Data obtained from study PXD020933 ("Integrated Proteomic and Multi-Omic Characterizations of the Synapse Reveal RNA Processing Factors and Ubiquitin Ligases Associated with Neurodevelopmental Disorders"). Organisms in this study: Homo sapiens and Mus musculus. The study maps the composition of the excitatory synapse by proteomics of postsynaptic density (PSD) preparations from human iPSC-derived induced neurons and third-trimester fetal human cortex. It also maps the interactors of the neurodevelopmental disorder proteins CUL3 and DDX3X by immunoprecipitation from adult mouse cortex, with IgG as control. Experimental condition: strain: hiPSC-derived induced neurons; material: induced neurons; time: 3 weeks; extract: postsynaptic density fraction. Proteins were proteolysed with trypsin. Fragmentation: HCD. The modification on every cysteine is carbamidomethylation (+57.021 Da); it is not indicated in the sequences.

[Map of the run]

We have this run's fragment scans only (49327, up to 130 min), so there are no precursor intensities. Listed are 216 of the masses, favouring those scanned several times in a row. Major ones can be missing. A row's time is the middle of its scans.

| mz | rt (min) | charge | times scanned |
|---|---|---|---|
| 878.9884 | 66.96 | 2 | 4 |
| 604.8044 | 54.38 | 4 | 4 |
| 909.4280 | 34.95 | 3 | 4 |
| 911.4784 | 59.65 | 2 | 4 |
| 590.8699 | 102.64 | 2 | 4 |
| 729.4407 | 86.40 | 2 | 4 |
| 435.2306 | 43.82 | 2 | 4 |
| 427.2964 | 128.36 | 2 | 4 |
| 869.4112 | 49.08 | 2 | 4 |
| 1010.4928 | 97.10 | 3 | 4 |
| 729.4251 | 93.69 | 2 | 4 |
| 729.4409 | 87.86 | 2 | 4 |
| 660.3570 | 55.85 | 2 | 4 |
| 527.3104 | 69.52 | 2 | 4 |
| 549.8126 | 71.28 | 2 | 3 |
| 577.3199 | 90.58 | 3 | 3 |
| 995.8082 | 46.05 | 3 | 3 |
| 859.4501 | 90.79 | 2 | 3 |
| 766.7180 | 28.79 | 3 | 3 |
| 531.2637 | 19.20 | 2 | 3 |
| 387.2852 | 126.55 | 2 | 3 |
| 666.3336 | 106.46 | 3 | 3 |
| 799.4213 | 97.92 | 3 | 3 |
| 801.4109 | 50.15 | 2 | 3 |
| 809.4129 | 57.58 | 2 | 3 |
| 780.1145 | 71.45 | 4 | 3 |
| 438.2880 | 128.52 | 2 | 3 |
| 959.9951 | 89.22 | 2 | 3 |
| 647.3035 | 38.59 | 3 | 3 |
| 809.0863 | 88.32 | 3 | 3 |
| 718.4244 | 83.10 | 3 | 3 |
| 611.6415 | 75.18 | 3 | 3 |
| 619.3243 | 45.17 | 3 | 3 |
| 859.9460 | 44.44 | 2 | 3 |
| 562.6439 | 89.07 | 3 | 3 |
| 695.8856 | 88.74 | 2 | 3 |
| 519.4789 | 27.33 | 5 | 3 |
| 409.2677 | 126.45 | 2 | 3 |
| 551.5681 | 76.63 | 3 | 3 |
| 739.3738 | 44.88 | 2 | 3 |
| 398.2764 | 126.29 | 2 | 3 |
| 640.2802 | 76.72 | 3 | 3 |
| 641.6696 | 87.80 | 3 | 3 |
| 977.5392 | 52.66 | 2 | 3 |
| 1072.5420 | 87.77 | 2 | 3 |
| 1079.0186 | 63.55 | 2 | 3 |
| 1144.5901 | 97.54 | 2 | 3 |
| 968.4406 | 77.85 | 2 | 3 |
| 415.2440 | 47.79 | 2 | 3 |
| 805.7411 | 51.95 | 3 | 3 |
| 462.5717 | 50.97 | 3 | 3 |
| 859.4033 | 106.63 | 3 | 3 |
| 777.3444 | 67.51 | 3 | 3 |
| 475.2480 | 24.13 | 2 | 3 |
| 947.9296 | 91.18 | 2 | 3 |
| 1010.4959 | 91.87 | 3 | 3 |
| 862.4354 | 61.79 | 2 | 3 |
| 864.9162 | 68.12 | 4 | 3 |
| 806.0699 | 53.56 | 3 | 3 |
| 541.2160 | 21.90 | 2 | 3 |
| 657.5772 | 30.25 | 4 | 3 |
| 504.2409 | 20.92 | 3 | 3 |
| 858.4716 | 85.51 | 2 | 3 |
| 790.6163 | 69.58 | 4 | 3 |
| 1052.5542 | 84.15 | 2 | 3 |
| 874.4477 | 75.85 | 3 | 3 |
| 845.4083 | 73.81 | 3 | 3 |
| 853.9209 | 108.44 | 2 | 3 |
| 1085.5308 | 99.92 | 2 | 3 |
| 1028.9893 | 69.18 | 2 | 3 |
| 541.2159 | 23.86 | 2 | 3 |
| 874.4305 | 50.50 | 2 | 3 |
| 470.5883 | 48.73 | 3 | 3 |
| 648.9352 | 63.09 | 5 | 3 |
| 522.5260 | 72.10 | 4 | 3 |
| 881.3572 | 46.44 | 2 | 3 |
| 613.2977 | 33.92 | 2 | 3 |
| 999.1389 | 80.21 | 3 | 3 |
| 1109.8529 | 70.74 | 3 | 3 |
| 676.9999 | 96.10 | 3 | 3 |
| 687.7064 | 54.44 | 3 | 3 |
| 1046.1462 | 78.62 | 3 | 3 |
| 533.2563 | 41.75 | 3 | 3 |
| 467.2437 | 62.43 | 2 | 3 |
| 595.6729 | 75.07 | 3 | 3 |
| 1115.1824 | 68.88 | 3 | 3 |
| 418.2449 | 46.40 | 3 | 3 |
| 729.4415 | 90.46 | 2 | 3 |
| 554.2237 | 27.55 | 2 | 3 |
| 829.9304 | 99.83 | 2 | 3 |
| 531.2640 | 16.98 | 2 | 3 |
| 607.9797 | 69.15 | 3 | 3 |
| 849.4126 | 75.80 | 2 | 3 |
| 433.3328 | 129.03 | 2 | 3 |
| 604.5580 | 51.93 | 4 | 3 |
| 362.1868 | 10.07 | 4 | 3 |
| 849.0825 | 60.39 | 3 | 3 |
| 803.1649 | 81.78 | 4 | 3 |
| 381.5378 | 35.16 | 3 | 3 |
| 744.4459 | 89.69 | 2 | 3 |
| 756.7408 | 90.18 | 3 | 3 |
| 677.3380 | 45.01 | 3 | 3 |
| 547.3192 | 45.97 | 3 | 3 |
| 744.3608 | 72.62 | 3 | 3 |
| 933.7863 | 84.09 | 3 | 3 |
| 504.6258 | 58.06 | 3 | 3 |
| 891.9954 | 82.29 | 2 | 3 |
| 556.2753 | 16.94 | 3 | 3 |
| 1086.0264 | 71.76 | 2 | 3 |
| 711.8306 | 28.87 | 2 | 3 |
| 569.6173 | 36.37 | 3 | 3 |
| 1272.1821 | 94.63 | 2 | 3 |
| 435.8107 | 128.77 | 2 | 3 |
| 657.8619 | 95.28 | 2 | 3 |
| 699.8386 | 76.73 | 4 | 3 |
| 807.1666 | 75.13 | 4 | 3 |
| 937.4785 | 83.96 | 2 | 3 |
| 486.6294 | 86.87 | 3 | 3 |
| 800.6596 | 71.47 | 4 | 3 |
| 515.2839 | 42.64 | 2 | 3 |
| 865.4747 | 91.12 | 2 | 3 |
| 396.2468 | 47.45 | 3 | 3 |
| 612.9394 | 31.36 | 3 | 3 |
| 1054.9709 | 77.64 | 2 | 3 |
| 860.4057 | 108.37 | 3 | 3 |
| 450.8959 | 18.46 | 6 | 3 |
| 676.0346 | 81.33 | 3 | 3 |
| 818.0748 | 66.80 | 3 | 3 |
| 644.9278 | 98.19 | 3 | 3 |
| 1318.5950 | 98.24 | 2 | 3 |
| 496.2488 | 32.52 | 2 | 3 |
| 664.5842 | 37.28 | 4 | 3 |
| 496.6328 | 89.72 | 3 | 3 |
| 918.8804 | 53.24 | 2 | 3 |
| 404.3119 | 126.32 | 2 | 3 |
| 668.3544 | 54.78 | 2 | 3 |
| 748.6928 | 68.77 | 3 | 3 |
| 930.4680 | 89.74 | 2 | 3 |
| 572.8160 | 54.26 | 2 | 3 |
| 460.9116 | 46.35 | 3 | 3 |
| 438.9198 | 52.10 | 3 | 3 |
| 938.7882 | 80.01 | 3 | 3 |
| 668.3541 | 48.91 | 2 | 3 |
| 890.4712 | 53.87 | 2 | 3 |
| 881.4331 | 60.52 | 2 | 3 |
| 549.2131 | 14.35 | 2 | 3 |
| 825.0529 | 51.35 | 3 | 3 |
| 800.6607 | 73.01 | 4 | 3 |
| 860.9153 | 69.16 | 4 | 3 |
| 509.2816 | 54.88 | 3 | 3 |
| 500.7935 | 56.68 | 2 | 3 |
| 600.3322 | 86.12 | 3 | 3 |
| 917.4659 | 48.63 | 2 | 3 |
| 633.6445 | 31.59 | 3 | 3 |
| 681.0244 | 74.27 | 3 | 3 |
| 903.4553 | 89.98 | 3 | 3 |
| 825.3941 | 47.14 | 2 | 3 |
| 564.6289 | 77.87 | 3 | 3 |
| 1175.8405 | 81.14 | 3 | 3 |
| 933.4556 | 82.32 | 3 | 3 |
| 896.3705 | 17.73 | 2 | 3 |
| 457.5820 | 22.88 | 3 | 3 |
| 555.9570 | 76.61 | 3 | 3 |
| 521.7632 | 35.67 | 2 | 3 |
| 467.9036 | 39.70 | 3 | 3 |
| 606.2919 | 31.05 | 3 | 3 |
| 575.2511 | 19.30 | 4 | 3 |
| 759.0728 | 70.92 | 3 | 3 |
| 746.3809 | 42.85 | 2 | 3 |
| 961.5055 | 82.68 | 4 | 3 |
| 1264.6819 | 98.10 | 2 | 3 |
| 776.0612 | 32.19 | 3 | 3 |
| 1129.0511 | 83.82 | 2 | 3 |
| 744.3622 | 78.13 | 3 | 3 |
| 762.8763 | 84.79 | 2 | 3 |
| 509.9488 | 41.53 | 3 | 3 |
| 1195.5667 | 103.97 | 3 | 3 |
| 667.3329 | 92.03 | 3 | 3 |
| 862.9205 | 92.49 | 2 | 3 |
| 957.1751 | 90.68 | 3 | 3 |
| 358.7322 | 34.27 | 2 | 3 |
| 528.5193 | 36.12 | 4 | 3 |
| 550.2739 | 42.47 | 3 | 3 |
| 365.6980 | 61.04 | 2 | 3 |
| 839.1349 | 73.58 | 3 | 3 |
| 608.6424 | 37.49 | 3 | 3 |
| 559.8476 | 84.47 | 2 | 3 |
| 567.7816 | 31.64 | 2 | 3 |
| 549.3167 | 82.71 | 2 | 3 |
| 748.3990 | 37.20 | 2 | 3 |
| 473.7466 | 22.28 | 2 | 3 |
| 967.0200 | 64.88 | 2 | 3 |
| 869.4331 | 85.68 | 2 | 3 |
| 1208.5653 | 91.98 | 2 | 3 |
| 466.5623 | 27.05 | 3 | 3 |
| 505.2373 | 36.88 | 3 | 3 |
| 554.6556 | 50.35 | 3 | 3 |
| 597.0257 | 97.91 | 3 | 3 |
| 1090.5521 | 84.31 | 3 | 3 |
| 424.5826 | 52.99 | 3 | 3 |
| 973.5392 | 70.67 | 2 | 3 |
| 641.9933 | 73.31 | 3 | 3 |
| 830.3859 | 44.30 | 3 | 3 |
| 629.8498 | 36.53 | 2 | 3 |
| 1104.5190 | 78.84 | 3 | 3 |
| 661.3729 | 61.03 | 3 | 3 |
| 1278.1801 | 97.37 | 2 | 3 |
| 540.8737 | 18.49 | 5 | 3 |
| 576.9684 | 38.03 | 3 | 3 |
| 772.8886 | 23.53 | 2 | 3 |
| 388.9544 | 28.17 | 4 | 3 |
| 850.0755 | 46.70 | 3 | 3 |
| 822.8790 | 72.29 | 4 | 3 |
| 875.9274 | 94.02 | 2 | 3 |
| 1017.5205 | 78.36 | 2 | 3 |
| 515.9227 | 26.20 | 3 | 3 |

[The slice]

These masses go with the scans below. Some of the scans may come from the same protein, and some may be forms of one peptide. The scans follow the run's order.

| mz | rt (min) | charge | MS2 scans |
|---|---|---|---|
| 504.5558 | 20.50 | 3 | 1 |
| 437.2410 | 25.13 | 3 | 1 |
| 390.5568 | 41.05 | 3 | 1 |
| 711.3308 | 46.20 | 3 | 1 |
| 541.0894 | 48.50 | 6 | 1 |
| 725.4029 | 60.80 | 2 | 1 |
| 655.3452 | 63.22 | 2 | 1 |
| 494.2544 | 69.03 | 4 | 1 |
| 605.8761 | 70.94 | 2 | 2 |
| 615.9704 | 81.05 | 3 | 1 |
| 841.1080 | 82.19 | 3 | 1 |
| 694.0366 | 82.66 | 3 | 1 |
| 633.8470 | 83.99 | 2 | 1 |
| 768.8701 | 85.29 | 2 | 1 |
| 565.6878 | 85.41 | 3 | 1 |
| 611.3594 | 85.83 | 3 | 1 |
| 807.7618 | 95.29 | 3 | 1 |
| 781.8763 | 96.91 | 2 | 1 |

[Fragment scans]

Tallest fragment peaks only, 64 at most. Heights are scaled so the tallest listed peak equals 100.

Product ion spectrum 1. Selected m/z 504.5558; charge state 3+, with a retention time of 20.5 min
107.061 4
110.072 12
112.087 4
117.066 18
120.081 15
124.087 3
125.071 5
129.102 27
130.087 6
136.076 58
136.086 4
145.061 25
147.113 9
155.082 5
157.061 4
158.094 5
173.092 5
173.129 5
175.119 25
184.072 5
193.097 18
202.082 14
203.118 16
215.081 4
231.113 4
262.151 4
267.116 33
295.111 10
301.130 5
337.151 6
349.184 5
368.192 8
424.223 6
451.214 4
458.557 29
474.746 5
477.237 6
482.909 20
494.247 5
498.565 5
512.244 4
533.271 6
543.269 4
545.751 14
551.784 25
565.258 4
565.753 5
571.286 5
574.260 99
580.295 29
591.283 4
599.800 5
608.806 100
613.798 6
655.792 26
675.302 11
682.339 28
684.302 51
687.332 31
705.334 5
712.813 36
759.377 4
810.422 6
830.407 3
Peak labels: 175.119 -> y_1, 262.151 -> y_2, 349.184 -> y_3, 512.244 -> y_4, 545.751 -> y_9++, 574.260 -> y_10++, 655.792 -> y_11++, 684.302 -> y_12++, 712.813 -> y_13++, 145.061 -> b_2, 202.082 -> b_3, 158.094 -> y_1-NH3, 565.258 -> y_10-H2O++, 565.753 -> y_10-NH3++, 184.072 -> b_3-H2O, 117.066 -> a_2, 112.087 -> immonium R-NH3, 136.076 -> immonium Y
Call: SGGYGGSRDYYSSR
Probability correct: 99%
Lower-ranked matches: none in contention
Protein: Cold-inducible RNA-binding protein (CIRBP, Q14011)

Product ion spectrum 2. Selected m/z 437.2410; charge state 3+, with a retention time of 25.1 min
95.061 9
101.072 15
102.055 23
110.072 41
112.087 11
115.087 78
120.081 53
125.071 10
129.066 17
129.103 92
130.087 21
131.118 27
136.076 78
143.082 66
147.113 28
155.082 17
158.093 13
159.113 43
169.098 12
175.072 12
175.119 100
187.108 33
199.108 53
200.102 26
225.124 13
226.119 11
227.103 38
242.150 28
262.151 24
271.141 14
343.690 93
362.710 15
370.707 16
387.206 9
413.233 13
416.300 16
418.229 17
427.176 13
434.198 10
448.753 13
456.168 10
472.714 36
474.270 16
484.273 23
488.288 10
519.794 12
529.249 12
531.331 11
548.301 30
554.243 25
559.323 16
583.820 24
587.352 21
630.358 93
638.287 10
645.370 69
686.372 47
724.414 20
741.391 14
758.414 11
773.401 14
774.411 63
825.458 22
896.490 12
Peak labels: no ion series assigned
Call: not identified

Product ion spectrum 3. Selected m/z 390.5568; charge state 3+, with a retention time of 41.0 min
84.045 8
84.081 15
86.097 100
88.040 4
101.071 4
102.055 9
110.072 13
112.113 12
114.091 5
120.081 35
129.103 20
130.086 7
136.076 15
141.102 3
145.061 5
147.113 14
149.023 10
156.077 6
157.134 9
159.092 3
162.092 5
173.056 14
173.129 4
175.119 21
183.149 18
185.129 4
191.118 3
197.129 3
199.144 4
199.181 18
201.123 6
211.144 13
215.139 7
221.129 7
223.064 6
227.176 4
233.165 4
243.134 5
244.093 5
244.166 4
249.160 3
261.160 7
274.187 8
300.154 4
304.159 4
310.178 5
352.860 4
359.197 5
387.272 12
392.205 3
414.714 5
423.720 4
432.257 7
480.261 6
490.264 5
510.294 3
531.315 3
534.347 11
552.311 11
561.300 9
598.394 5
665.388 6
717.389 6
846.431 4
Peak labels: 175.119 -> y_1, 304.159 -> y_2, 432.257 -> y_3, 561.300 -> y_4, 717.389 -> y_6, 359.197 -> y_6++, 846.431 -> y_7, 423.720 -> y_7++, 480.261 -> y_8++, 211.144 -> b_2, 510.294 -> b_5, 414.714 -> y_7-H2O++, 112.113 -> a_1, 183.149 -> a_2, 300.154 -> internal-LEG, 84.045 -> immonium E-H2O, 84.081 -> immonium K-NH3, 86.097 -> immonium L/I, 102.055 -> immonium E
Call: (+26.02)-LALEGVEKER
Probability correct: 80%
Lower-ranked matches: none in contention
Protein: Microtubule-associated protein RP/EB family member 2 (MAPRE2, Q15555), if the peptide is right

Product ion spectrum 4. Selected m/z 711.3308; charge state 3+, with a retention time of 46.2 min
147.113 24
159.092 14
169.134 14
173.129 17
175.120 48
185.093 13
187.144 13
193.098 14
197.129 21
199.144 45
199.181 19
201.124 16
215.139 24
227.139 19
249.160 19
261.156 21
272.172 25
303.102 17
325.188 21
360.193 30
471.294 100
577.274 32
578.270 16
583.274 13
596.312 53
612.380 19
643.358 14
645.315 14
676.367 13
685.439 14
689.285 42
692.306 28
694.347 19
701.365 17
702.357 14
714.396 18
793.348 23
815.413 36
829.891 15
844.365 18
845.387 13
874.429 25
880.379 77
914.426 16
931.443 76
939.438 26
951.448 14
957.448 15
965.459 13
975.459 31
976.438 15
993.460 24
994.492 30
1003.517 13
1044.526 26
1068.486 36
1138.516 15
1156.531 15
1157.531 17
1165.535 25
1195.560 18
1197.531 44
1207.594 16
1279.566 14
Peak labels: 175.120 -> y_1, 577.274 -> y_4, 692.306 -> y_5, 793.348 -> y_6, 880.379 -> y_7, 993.460 -> y_8, 1156.531 -> y_9, 975.459 -> b_9, 1138.516 -> b_10, 914.426 -> b_16++, 976.438 -> y_8-NH3, 185.093 -> b_2-H2O, 957.448 -> b_9-H2O, 159.092 -> immonium W, 1157.531 -> y_9 13C
Call: TTQKEVCGAYLSTDWSER at M+1
Probability correct: 90%
Lower-ranked matches: none in contention
Protein: TBC1 domain family member 24 (TBC1D24, Q9ULP9)

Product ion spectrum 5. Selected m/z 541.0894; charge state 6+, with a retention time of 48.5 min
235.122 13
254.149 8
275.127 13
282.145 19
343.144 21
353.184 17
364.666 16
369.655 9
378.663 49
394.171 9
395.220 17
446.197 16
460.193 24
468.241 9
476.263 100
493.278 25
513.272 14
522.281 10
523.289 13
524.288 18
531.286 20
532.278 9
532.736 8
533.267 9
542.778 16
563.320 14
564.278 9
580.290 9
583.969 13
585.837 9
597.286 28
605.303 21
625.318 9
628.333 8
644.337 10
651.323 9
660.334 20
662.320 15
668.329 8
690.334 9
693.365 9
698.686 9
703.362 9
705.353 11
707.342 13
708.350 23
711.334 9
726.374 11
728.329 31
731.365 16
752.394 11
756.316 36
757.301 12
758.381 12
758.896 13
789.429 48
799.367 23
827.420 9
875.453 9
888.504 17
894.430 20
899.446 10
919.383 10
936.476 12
Peak labels: 563.320 -> y_4, 789.429 -> y_6, 395.220 -> y_6++, 513.272 -> y_8++, 660.334 -> y_10++, 605.303 -> y_14+++, 275.127 -> b_2, 343.144 -> b_6++, 756.316 -> b_7, 378.663 -> b_7++, 919.383 -> b_8, 460.193 -> b_8++, 628.333 -> y_10-CH4SO++, 651.323 -> y_10-H2O++, 708.350 -> y_11-NH3++, 394.171 -> b_3-H2O, 369.655 -> b_7-H2O++
Call: HHHTDGAYFGTGFPHM(+15.99)LFM(+15.99)VHPEYRPK
Probability correct: 90%
Lower-ranked matches: none in contention
Protein: Casein kinase II subunit beta (CSNK2B, P67870)

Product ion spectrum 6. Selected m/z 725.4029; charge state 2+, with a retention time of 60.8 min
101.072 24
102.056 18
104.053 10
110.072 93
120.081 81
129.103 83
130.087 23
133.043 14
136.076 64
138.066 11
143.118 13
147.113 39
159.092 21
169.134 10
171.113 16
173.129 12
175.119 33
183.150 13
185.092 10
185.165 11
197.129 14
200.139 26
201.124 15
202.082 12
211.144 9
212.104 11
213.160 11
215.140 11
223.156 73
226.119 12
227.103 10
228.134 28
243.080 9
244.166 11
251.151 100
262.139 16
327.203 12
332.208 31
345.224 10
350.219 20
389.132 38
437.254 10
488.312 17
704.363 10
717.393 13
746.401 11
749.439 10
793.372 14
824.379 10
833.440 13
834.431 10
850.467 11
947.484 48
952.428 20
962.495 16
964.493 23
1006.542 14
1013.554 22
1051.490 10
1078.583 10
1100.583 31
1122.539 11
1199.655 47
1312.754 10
Peak labels: 147.113 -> y_1, 262.139 -> y_2, 488.312 -> y_4, 1013.554 -> y_9, 1100.583 -> y_10, 1199.655 -> y_11, 1312.754 -> y_12, 251.151 -> b_2, 350.219 -> b_3, 437.254 -> b_4, 962.495 -> b_9, 129.103 -> y_1-H2O, 130.087 -> y_1-NH3, 332.208 -> b_3-H2O, 223.156 -> a_2, 102.056 -> immonium E, 110.072 -> immonium H
Call: HLVSPEALDLLDK
Probability correct: 99%
Lower-ranked matches: none in contention
Protein: Casein kinase II subunit alpha' (CSNK2A2, P19784)
Probable second peptide in the scan: NIVAVGAGFCDGLR/2 at m/z 724.87, with 175.119 -> y_1, 228.134 -> b_2, 327.203 -> b_3, 345.224 -> y_3, 824.379 -> y_7, 952.428 -> y_9, 1122.539 -> y_11

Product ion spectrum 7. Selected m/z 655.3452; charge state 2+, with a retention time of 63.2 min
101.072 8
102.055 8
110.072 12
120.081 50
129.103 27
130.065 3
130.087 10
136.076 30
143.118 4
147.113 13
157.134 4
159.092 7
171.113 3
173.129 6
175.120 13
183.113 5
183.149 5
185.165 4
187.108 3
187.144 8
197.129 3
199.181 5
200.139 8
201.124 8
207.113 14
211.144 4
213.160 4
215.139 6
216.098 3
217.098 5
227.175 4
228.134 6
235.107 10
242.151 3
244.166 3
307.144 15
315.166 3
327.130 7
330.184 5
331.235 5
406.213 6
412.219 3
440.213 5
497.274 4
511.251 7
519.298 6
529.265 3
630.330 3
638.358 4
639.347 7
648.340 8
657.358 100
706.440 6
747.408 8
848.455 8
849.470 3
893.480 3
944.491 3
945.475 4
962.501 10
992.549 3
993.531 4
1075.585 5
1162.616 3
Peak labels: 147.113 -> y_1, 307.144 -> y_2, 406.213 -> y_3, 519.298 -> y_4, 648.340 -> y_5, 747.408 -> y_6, 848.455 -> y_7, 962.501 -> y_8, 1075.585 -> y_9, 1162.616 -> y_10, 235.107 -> b_2, 129.103 -> y_1-H2O, 130.087 -> y_1-NH3, 630.330 -> y_5-H2O, 944.491 -> y_8-H2O, 945.475 -> y_8-NH3, 217.098 -> b_2-H2O, 330.184 -> b_3-H2O, 207.113 -> a_2, 315.166 -> internal-SLN, 102.055 -> immonium E, 120.081 -> immonium F
Call: FSLNTVELVCK
Probability correct: 99%
Lower-ranked matches: none in contention
Protein: Netrin receptor UNC5C (UNC5C, O95185)

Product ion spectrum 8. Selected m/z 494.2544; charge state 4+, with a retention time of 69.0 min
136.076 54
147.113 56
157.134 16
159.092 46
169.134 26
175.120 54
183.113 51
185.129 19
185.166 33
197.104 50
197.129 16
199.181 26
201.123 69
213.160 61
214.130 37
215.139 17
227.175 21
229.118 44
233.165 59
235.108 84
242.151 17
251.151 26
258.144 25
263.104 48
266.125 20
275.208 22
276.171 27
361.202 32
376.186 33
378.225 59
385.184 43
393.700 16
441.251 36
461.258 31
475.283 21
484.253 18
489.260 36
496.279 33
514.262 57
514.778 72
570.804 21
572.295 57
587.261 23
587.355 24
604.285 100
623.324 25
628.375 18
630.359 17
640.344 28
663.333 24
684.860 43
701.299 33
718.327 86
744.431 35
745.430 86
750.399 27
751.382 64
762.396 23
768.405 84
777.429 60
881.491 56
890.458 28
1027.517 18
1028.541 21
Peak labels: 147.113 -> y_1, 275.208 -> y_2, 640.344 -> y_4, 768.405 -> y_5, 881.491 -> y_6, 441.251 -> y_6++, 514.778 -> y_7++, 572.295 -> y_8++, 214.130 -> b_2, 361.202 -> b_3, 489.260 -> b_4, 604.285 -> b_5, 718.327 -> b_6, 623.324 -> y_4-NH3, 751.382 -> y_5-NH3, 197.104 -> b_2-NH3, 587.261 -> b_5-NH3, 701.299 -> b_6-NH3, 376.186 -> internal-LDF, 159.092 -> immonium W
Call: GRFQDNLDFIQW(+31.99)FKK
Probability correct: 90%
Lower-ranked matches: none in contention
Protein: Microtubule-associated protein RP/EB family member 2 (MAPRE2, Q15555)

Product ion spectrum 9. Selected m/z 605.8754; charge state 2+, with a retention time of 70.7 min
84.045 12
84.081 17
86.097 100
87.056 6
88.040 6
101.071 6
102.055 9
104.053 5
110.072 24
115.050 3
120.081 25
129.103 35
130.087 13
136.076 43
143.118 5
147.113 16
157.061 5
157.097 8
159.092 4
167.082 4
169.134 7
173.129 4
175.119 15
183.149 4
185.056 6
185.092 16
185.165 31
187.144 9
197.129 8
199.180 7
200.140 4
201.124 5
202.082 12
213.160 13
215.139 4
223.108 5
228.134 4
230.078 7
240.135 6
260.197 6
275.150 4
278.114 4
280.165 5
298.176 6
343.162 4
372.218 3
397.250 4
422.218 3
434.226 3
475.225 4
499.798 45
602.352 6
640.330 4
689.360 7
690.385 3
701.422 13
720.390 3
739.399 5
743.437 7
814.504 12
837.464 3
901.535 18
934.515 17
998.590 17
Peak labels: 147.113 -> y_1, 260.197 -> y_2, 602.352 -> y_5, 701.422 -> y_6, 814.504 -> y_7, 901.535 -> y_8, 998.590 -> y_9, 499.798 -> y_9++, 213.160 -> b_2, 129.103 -> y_1-H2O, 130.087 -> y_1-NH3, 185.165 -> a_2, 157.097 -> internal-PS-CO, 167.082 -> internal-PS-H2O, 173.129 -> internal-SI-CO, 185.092 -> internal-PS, 201.124 -> internal-SI, 280.165 -> internal-LPS-H2O, 298.176 -> internal-LPS, 343.162 -> internal-VNE, 640.330 -> internal-PSIVNE, 84.045 -> immonium E-H2O, 84.081 -> immonium K-NH3, 86.097 -> immonium L/I, 87.056 -> immonium N, 102.055 -> immonium E
Call: VLPSIVNEVLK
Probability correct: 99%
Lower-ranked matches: none in contention
Protein: Prohibitin-2 (PHB2, Q99623)

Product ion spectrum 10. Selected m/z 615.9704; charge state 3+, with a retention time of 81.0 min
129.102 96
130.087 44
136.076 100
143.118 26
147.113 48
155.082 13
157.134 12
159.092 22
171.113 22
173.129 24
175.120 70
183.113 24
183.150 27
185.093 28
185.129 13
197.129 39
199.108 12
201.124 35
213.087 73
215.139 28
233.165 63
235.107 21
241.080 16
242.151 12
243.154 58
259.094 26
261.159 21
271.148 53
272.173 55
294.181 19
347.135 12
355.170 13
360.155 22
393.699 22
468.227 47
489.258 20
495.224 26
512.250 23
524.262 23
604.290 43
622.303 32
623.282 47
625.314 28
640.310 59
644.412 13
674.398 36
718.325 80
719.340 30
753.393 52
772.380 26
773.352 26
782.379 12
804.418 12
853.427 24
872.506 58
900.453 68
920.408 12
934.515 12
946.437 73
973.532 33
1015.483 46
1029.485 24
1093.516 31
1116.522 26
Compared with scan 8, this peptide measures about 128.10 Da lighter. Recurring here: that scan's b_4, b_5, b_6 and y_1. Moved by the same mass: that scan's y_4 to 512.250 (y_3 here), y_5 to 640.310 (y_4 here), y_6 to 753.393 (y_5 here).
Peak labels: 147.113 -> y_1, 294.181 -> y_2, 512.250 -> y_3, 640.310 -> y_4, 753.393 -> y_5, 900.453 -> y_6, 1015.483 -> y_7, 489.258 -> b_4, 604.290 -> b_5, 718.325 -> b_6, 946.437 -> b_8, 1093.516 -> b_9, 129.102 -> y_1-H2O, 130.087 -> y_1-NH3, 495.224 -> y_3-NH3, 623.282 -> y_4-NH3, 159.092 -> immonium W
Call: GRFQDNLDFIQW(+31.99)FK
Probability correct: 90%
Lower-ranked matches: none in contention
Protein: Microtubule-associated protein RP/EB family member 2 (MAPRE2, Q15555)

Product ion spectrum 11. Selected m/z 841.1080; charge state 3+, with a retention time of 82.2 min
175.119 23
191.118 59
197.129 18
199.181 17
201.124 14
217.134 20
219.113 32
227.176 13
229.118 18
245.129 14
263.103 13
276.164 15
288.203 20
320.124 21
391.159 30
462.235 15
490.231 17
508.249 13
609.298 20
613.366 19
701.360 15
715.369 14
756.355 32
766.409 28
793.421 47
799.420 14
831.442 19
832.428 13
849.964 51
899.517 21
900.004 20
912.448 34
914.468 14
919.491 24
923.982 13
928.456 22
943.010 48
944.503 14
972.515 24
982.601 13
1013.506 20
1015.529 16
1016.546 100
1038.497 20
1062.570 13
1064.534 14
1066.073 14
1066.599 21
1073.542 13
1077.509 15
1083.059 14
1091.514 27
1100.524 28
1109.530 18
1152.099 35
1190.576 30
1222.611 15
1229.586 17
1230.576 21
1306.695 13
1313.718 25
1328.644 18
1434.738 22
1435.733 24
Peak labels: 197.129 -> y_3++, 919.491 -> y_9, 715.369 -> y_13++, 793.421 -> y_15++, 849.964 -> y_16++, 943.010 -> y_18++, 1016.546 -> y_19++, 1066.073 -> y_20++, 1152.099 -> y_22++, 219.113 -> b_2, 391.159 -> b_4, 490.231 -> b_5, 191.118 -> a_2, 462.235 -> a_5, 320.124 -> internal-FGD
Call: AFGDVFSVIGVREPQPAASEAFVK
Probability correct: 90%
Lower-ranked matches: none in contention
Protein: PRKCA-binding protein (PICK1, Q9NRD5)

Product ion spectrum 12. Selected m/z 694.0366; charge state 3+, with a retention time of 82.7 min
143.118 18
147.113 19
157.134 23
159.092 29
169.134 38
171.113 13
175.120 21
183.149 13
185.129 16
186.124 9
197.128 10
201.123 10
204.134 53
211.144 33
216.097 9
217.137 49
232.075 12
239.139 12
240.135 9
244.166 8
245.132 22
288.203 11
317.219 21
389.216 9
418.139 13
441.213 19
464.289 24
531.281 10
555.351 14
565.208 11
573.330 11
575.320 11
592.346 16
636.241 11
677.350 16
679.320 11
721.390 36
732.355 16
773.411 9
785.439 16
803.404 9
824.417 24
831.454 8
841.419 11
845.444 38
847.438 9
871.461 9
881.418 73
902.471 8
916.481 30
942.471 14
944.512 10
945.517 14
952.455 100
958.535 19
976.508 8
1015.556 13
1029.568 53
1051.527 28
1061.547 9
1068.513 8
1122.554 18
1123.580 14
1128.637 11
Peak labels: 147.113 -> y_1, 204.134 -> y_2, 317.219 -> y_3, 464.289 -> y_4, 592.346 -> y_5, 721.390 -> y_6, 881.418 -> y_7, 441.213 -> y_7++, 952.455 -> y_8, 1051.527 -> y_9, 1122.554 -> y_10, 245.132 -> b_2, 732.355 -> b_6, 845.444 -> b_7, 958.535 -> b_8, 1029.568 -> b_9, 1128.637 -> b_10, 186.124 -> y_2-H2O, 575.320 -> y_5-NH3, 217.137 -> a_2, 143.118 -> internal-AV-CO, 157.134 -> internal-LA-CO, 171.113 -> internal-AV, 185.129 -> internal-LA, 232.075 -> internal-AC, 389.216 -> internal-QFL, 418.139 -> internal-CEQ, 565.208 -> internal-CEQF
Call: IMTEKELLAVACEQFLGK
Probability correct: 99%
Lower-ranked matches: none in contention
Protein: Flotillin-2 (FLOT2, Q14254)

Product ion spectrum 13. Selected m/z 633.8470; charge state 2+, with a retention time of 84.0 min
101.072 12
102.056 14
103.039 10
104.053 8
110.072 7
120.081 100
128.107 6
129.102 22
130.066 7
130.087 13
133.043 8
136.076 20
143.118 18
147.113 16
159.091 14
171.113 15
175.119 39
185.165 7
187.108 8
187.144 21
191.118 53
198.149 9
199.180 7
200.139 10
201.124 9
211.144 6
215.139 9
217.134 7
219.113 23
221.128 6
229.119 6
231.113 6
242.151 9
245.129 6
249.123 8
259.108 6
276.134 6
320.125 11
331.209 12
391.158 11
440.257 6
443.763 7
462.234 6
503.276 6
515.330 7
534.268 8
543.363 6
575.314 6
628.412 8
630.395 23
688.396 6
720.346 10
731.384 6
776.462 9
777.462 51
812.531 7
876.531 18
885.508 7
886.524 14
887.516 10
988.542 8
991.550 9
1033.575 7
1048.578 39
Peak labels: 175.119 -> y_1, 331.209 -> y_3, 543.363 -> y_5, 630.395 -> y_6, 777.462 -> y_7, 876.531 -> y_8, 991.550 -> y_9, 1048.578 -> y_10, 219.113 -> b_2, 276.134 -> b_3, 391.158 -> b_4, 191.118 -> a_2, 143.118 -> internal-IG-CO, 171.113 -> internal-IG, 187.108 -> internal-SV, 320.125 -> internal-FGD, 120.081 -> immonium F
Call: AFGDVFSVIGVR
Probability correct: 99%
Lower-ranked matches: none in contention
Protein: PRKCA-binding protein (PICK1, Q9NRD5)

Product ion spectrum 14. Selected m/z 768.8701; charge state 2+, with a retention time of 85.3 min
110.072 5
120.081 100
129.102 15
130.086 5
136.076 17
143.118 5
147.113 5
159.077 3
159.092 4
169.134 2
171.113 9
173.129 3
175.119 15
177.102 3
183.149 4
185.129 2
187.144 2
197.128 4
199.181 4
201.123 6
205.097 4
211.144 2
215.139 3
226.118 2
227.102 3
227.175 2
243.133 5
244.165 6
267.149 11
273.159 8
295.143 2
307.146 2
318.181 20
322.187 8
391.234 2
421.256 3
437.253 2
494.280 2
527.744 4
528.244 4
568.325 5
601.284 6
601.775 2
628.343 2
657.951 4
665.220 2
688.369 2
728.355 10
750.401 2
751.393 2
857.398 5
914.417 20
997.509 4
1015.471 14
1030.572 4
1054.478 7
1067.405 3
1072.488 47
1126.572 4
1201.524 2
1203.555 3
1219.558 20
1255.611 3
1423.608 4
Peak labels: 175.119 -> y_1, 322.187 -> y_2, 421.256 -> y_3, 568.325 -> y_4, 728.355 -> y_5, 857.398 -> y_6, 914.417 -> y_7, 1015.471 -> y_8, 1072.488 -> y_9, 1219.558 -> y_10, 171.113 -> b_2, 318.181 -> b_3, 1054.478 -> y_9-H2O, 527.744 -> y_9-H2O++, 601.775 -> y_10-NH3++, 143.118 -> a_2, 159.077 -> internal-GT, 177.102 -> internal-GF-CO, 205.097 -> internal-GF, 267.149 -> internal-FF-CO, 295.143 -> internal-FF, 120.081 -> immonium F, 528.244 -> y_9-H2O++ 13C
Call: LGFFGTGECFVFR
Probability correct: 99%
Lower-ranked matches: none in contention
Protein: TBC1 domain family member 24 (TBC1D24, Q9ULP9)

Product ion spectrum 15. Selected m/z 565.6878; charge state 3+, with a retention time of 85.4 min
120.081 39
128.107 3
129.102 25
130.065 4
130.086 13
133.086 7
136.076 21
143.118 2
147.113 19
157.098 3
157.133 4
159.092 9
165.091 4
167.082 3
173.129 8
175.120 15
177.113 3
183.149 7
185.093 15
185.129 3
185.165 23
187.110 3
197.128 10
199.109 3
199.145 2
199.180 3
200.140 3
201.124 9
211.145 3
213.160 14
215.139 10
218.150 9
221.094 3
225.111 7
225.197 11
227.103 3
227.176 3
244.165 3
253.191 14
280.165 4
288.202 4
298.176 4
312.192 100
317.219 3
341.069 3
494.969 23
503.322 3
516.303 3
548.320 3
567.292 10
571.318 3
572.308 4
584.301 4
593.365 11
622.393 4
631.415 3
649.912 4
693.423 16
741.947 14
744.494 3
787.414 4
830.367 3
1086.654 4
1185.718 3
Compared with scan 9, the neutral mass is about 484.31 Da heavier. The peaks in common include that scan's b_2 and y_1. Moved by the same mass, divided by the ion's charge: that scan's y_2 to 744.494 (y_7 here), y_5 to 1086.654 (y_10 here), y_6 to 1185.718 (y_11 here), y_9++ to 741.947 (y_14++ here).
Peak labels: 147.113 -> y_1, 218.150 -> y_2, 317.219 -> y_3, 503.322 -> y_5, 631.415 -> y_6, 744.494 -> y_7, 1086.654 -> y_10, 1185.718 -> y_11, 593.365 -> y_11++, 649.912 -> y_12++, 693.423 -> y_13++, 741.947 -> y_14++, 494.969 -> y_14+++, 213.160 -> b_2, 129.102 -> y_1-H2O, 130.086 -> y_1-NH3, 200.140 -> y_2-H2O, 201.124 -> y_2-NH3, 185.165 -> a_2, 280.165 -> internal-LPS-H2O, 298.176 -> internal-LPS
Call: VLPSIVNEVLKSVVAK
Probability correct: 99%
Lower-ranked matches: none in contention
Protein: Prohibitin-2 (PHB2, Q99623)

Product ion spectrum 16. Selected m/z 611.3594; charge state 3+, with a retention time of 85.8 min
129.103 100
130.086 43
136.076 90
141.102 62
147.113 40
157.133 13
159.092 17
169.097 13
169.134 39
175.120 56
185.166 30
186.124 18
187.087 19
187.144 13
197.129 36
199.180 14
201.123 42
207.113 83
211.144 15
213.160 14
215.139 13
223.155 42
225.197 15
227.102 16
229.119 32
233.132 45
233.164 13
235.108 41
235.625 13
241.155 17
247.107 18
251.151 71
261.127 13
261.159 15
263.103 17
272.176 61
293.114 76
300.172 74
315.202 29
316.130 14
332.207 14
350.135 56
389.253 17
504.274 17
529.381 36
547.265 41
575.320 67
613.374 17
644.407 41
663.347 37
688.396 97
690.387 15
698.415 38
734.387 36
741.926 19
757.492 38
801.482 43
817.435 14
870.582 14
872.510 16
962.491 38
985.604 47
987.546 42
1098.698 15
Against scan 6, the neutral mass is about 382.27 Da heavier. Shared peaks include scan 6's b_2 and b_9. Shifted by that mass: that scan's y_1 to 529.381 (y_4 here), y_2 to 644.407 (y_5 here), y_4 to 870.582 (y_7 here).
Peak labels: 175.120 -> y_1, 529.381 -> y_4, 644.407 -> y_5, 757.492 -> y_6, 870.582 -> y_7, 985.604 -> y_8, 1098.698 -> y_9, 698.415 -> y_12++, 741.926 -> y_13++, 251.151 -> b_2, 663.347 -> b_6, 734.387 -> b_7, 962.491 -> b_9, 332.207 -> b_3-H2O, 223.155 -> a_2
Call: HLVSPEALDLLDKLLR
Probability correct: 99%
Lower-ranked matches: none in contention
Protein: Casein kinase II subunit alpha' (CSNK2A2, P19784)
Probable second peptide in the scan: SFDALLADLTR/2 at m/z 611.33, with 235.108 -> b_2, 350.135 -> b_3, 389.253 -> y_3, 575.320 -> y_5, 688.396 -> y_6, 801.482 -> y_7, 987.546 -> y_9

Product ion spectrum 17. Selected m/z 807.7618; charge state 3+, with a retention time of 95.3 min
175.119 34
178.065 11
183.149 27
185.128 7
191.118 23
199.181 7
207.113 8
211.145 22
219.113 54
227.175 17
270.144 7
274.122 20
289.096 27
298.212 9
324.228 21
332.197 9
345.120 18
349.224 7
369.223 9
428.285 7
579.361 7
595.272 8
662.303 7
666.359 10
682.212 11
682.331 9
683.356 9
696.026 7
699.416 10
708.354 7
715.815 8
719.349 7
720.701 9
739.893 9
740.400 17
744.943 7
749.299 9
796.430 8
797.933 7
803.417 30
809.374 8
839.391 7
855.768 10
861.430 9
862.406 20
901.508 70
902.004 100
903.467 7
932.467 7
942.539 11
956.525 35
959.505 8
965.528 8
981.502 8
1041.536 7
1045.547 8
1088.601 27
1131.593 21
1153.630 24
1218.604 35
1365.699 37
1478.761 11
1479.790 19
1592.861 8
Peak labels: 175.119 -> y_1, 666.359 -> y_6, 803.417 -> y_7, 1131.593 -> y_10, 1365.699 -> y_12, 683.356 -> y_12++, 1478.761 -> y_13, 739.893 -> y_13++, 796.430 -> y_14++, 901.508 -> y_16++, 965.528 -> y_17++, 1045.547 -> y_18++, 219.113 -> b_2, 332.197 -> b_3, 956.525 -> y_17-H2O++, 191.118 -> a_2, 324.228 -> internal-PLL, 740.400 -> y_13++ 13C, 902.004 -> y_16++ 13C
Call: FALCQPLLLFSSLQHGYSLAR
Probability correct: 99%
Lower-ranked matches: none in contention
Protein: TBC1 domain family member 24 (TBC1D24, Q9ULP9)

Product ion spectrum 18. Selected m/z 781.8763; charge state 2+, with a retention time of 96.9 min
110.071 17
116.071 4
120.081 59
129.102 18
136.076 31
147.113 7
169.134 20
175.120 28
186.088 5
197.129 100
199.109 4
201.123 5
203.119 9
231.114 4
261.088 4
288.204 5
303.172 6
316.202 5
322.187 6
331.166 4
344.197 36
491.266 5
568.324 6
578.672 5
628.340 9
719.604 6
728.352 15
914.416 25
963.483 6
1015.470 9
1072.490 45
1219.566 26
Against scan 14, this peptide measures about 26.01 Da heavier. Recurring here: scan 14's y_1, y_2, y_4, y_5, y_7, y_8, y_9 and y_10. Moved by the same mass: scan 14's b_2 to 197.129, b_3 to 344.197.
Peak labels: 175.120 -> y_1, 322.187 -> y_2, 568.324 -> y_4, 728.352 -> y_5, 914.416 -> y_7, 1015.470 -> y_8, 1072.490 -> y_9, 1219.566 -> y_10, 197.129 -> b_2, 344.197 -> b_3, 491.266 -> b_4, 169.134 -> a_2, 316.202 -> a_3, 120.081 -> immonium F
Call: (+26.02)-LGFFGTGECFVFR
Probability correct: 90%
Lower-ranked matches: none in contention
Protein: TBC1 domain family member 24 (TBC1D24, Q9ULP9)

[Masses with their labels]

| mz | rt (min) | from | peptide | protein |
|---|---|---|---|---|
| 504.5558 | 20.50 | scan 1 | SGGYGGSRDYYSSR | CIRBP |
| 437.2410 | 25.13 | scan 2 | unassigned | - |
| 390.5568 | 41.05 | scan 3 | (+26.02)-LALEGVEKER (uncertain) | MAPRE2, if the peptide is right |
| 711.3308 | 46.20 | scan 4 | TTQKEVCGAYLSTDWSER at M+1 | TBC1D24 |
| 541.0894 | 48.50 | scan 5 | HHHTDGAYFGTGFPHM(+15.99)LFM(+15.99)VHPEYRPK | CSNK2B |
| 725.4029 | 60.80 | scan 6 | HLVSPEALDLLDK | CSNK2A2 |
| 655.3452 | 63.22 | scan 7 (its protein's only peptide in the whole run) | FSLNTVELVCK | UNC5C (rests on one peptide) |
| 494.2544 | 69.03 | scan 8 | GRFQDNLDFIQW(+31.99)FKK | MAPRE2 |
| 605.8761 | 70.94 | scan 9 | VLPSIVNEVLK | PHB2 |
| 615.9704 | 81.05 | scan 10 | GRFQDNLDFIQW(+31.99)FK | MAPRE2 |
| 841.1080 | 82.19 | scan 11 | AFGDVFSVIGVREPQPAASEAFVK | PICK1 |
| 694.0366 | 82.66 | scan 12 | IMTEKELLAVACEQFLGK | FLOT2 |
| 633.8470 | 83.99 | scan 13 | AFGDVFSVIGVR | PICK1 |
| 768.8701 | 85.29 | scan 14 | LGFFGTGECFVFR | TBC1D24 |
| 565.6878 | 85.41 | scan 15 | VLPSIVNEVLKSVVAK | PHB2 |
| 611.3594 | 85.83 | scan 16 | HLVSPEALDLLDKLLR | CSNK2A2 |
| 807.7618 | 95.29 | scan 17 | FALCQPLLLFSSLQHGYSLAR | TBC1D24 |
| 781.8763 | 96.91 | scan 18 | (+26.02)-LGFFGTGECFVFR | TBC1D24 |

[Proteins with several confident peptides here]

- Scans 4, 14, 17 and 18: 3 peptides of TBC1 domain family member 24 (TBC1D24, Q9ULP9). These scans cover residues 361-381, 398-415 and 422-434 of its 559 residues.
- Scans 6 and 16: 2 peptides of Casein kinase II subunit alpha' (CSNK2A2, P19784). These scans cover residues 292-307 of its 350 residues.
- Scans 8 and 10: 2 peptides of Microtubule-associated protein RP/EB family member 2 (MAPRE2, Q15555). These scans cover residues 142-156 of its 327 residues. Scan 3 may belong here too.
- Scans 9 and 15: 2 peptides of Prohibitin-2 (PHB2, Q99623). These scans cover residues 132-147 of its 299 residues.
- Scans 11 and 13: 2 peptides of PRKCA-binding protein (PICK1, Q9NRD5). These scans cover residues 186-209 of its 415 residues.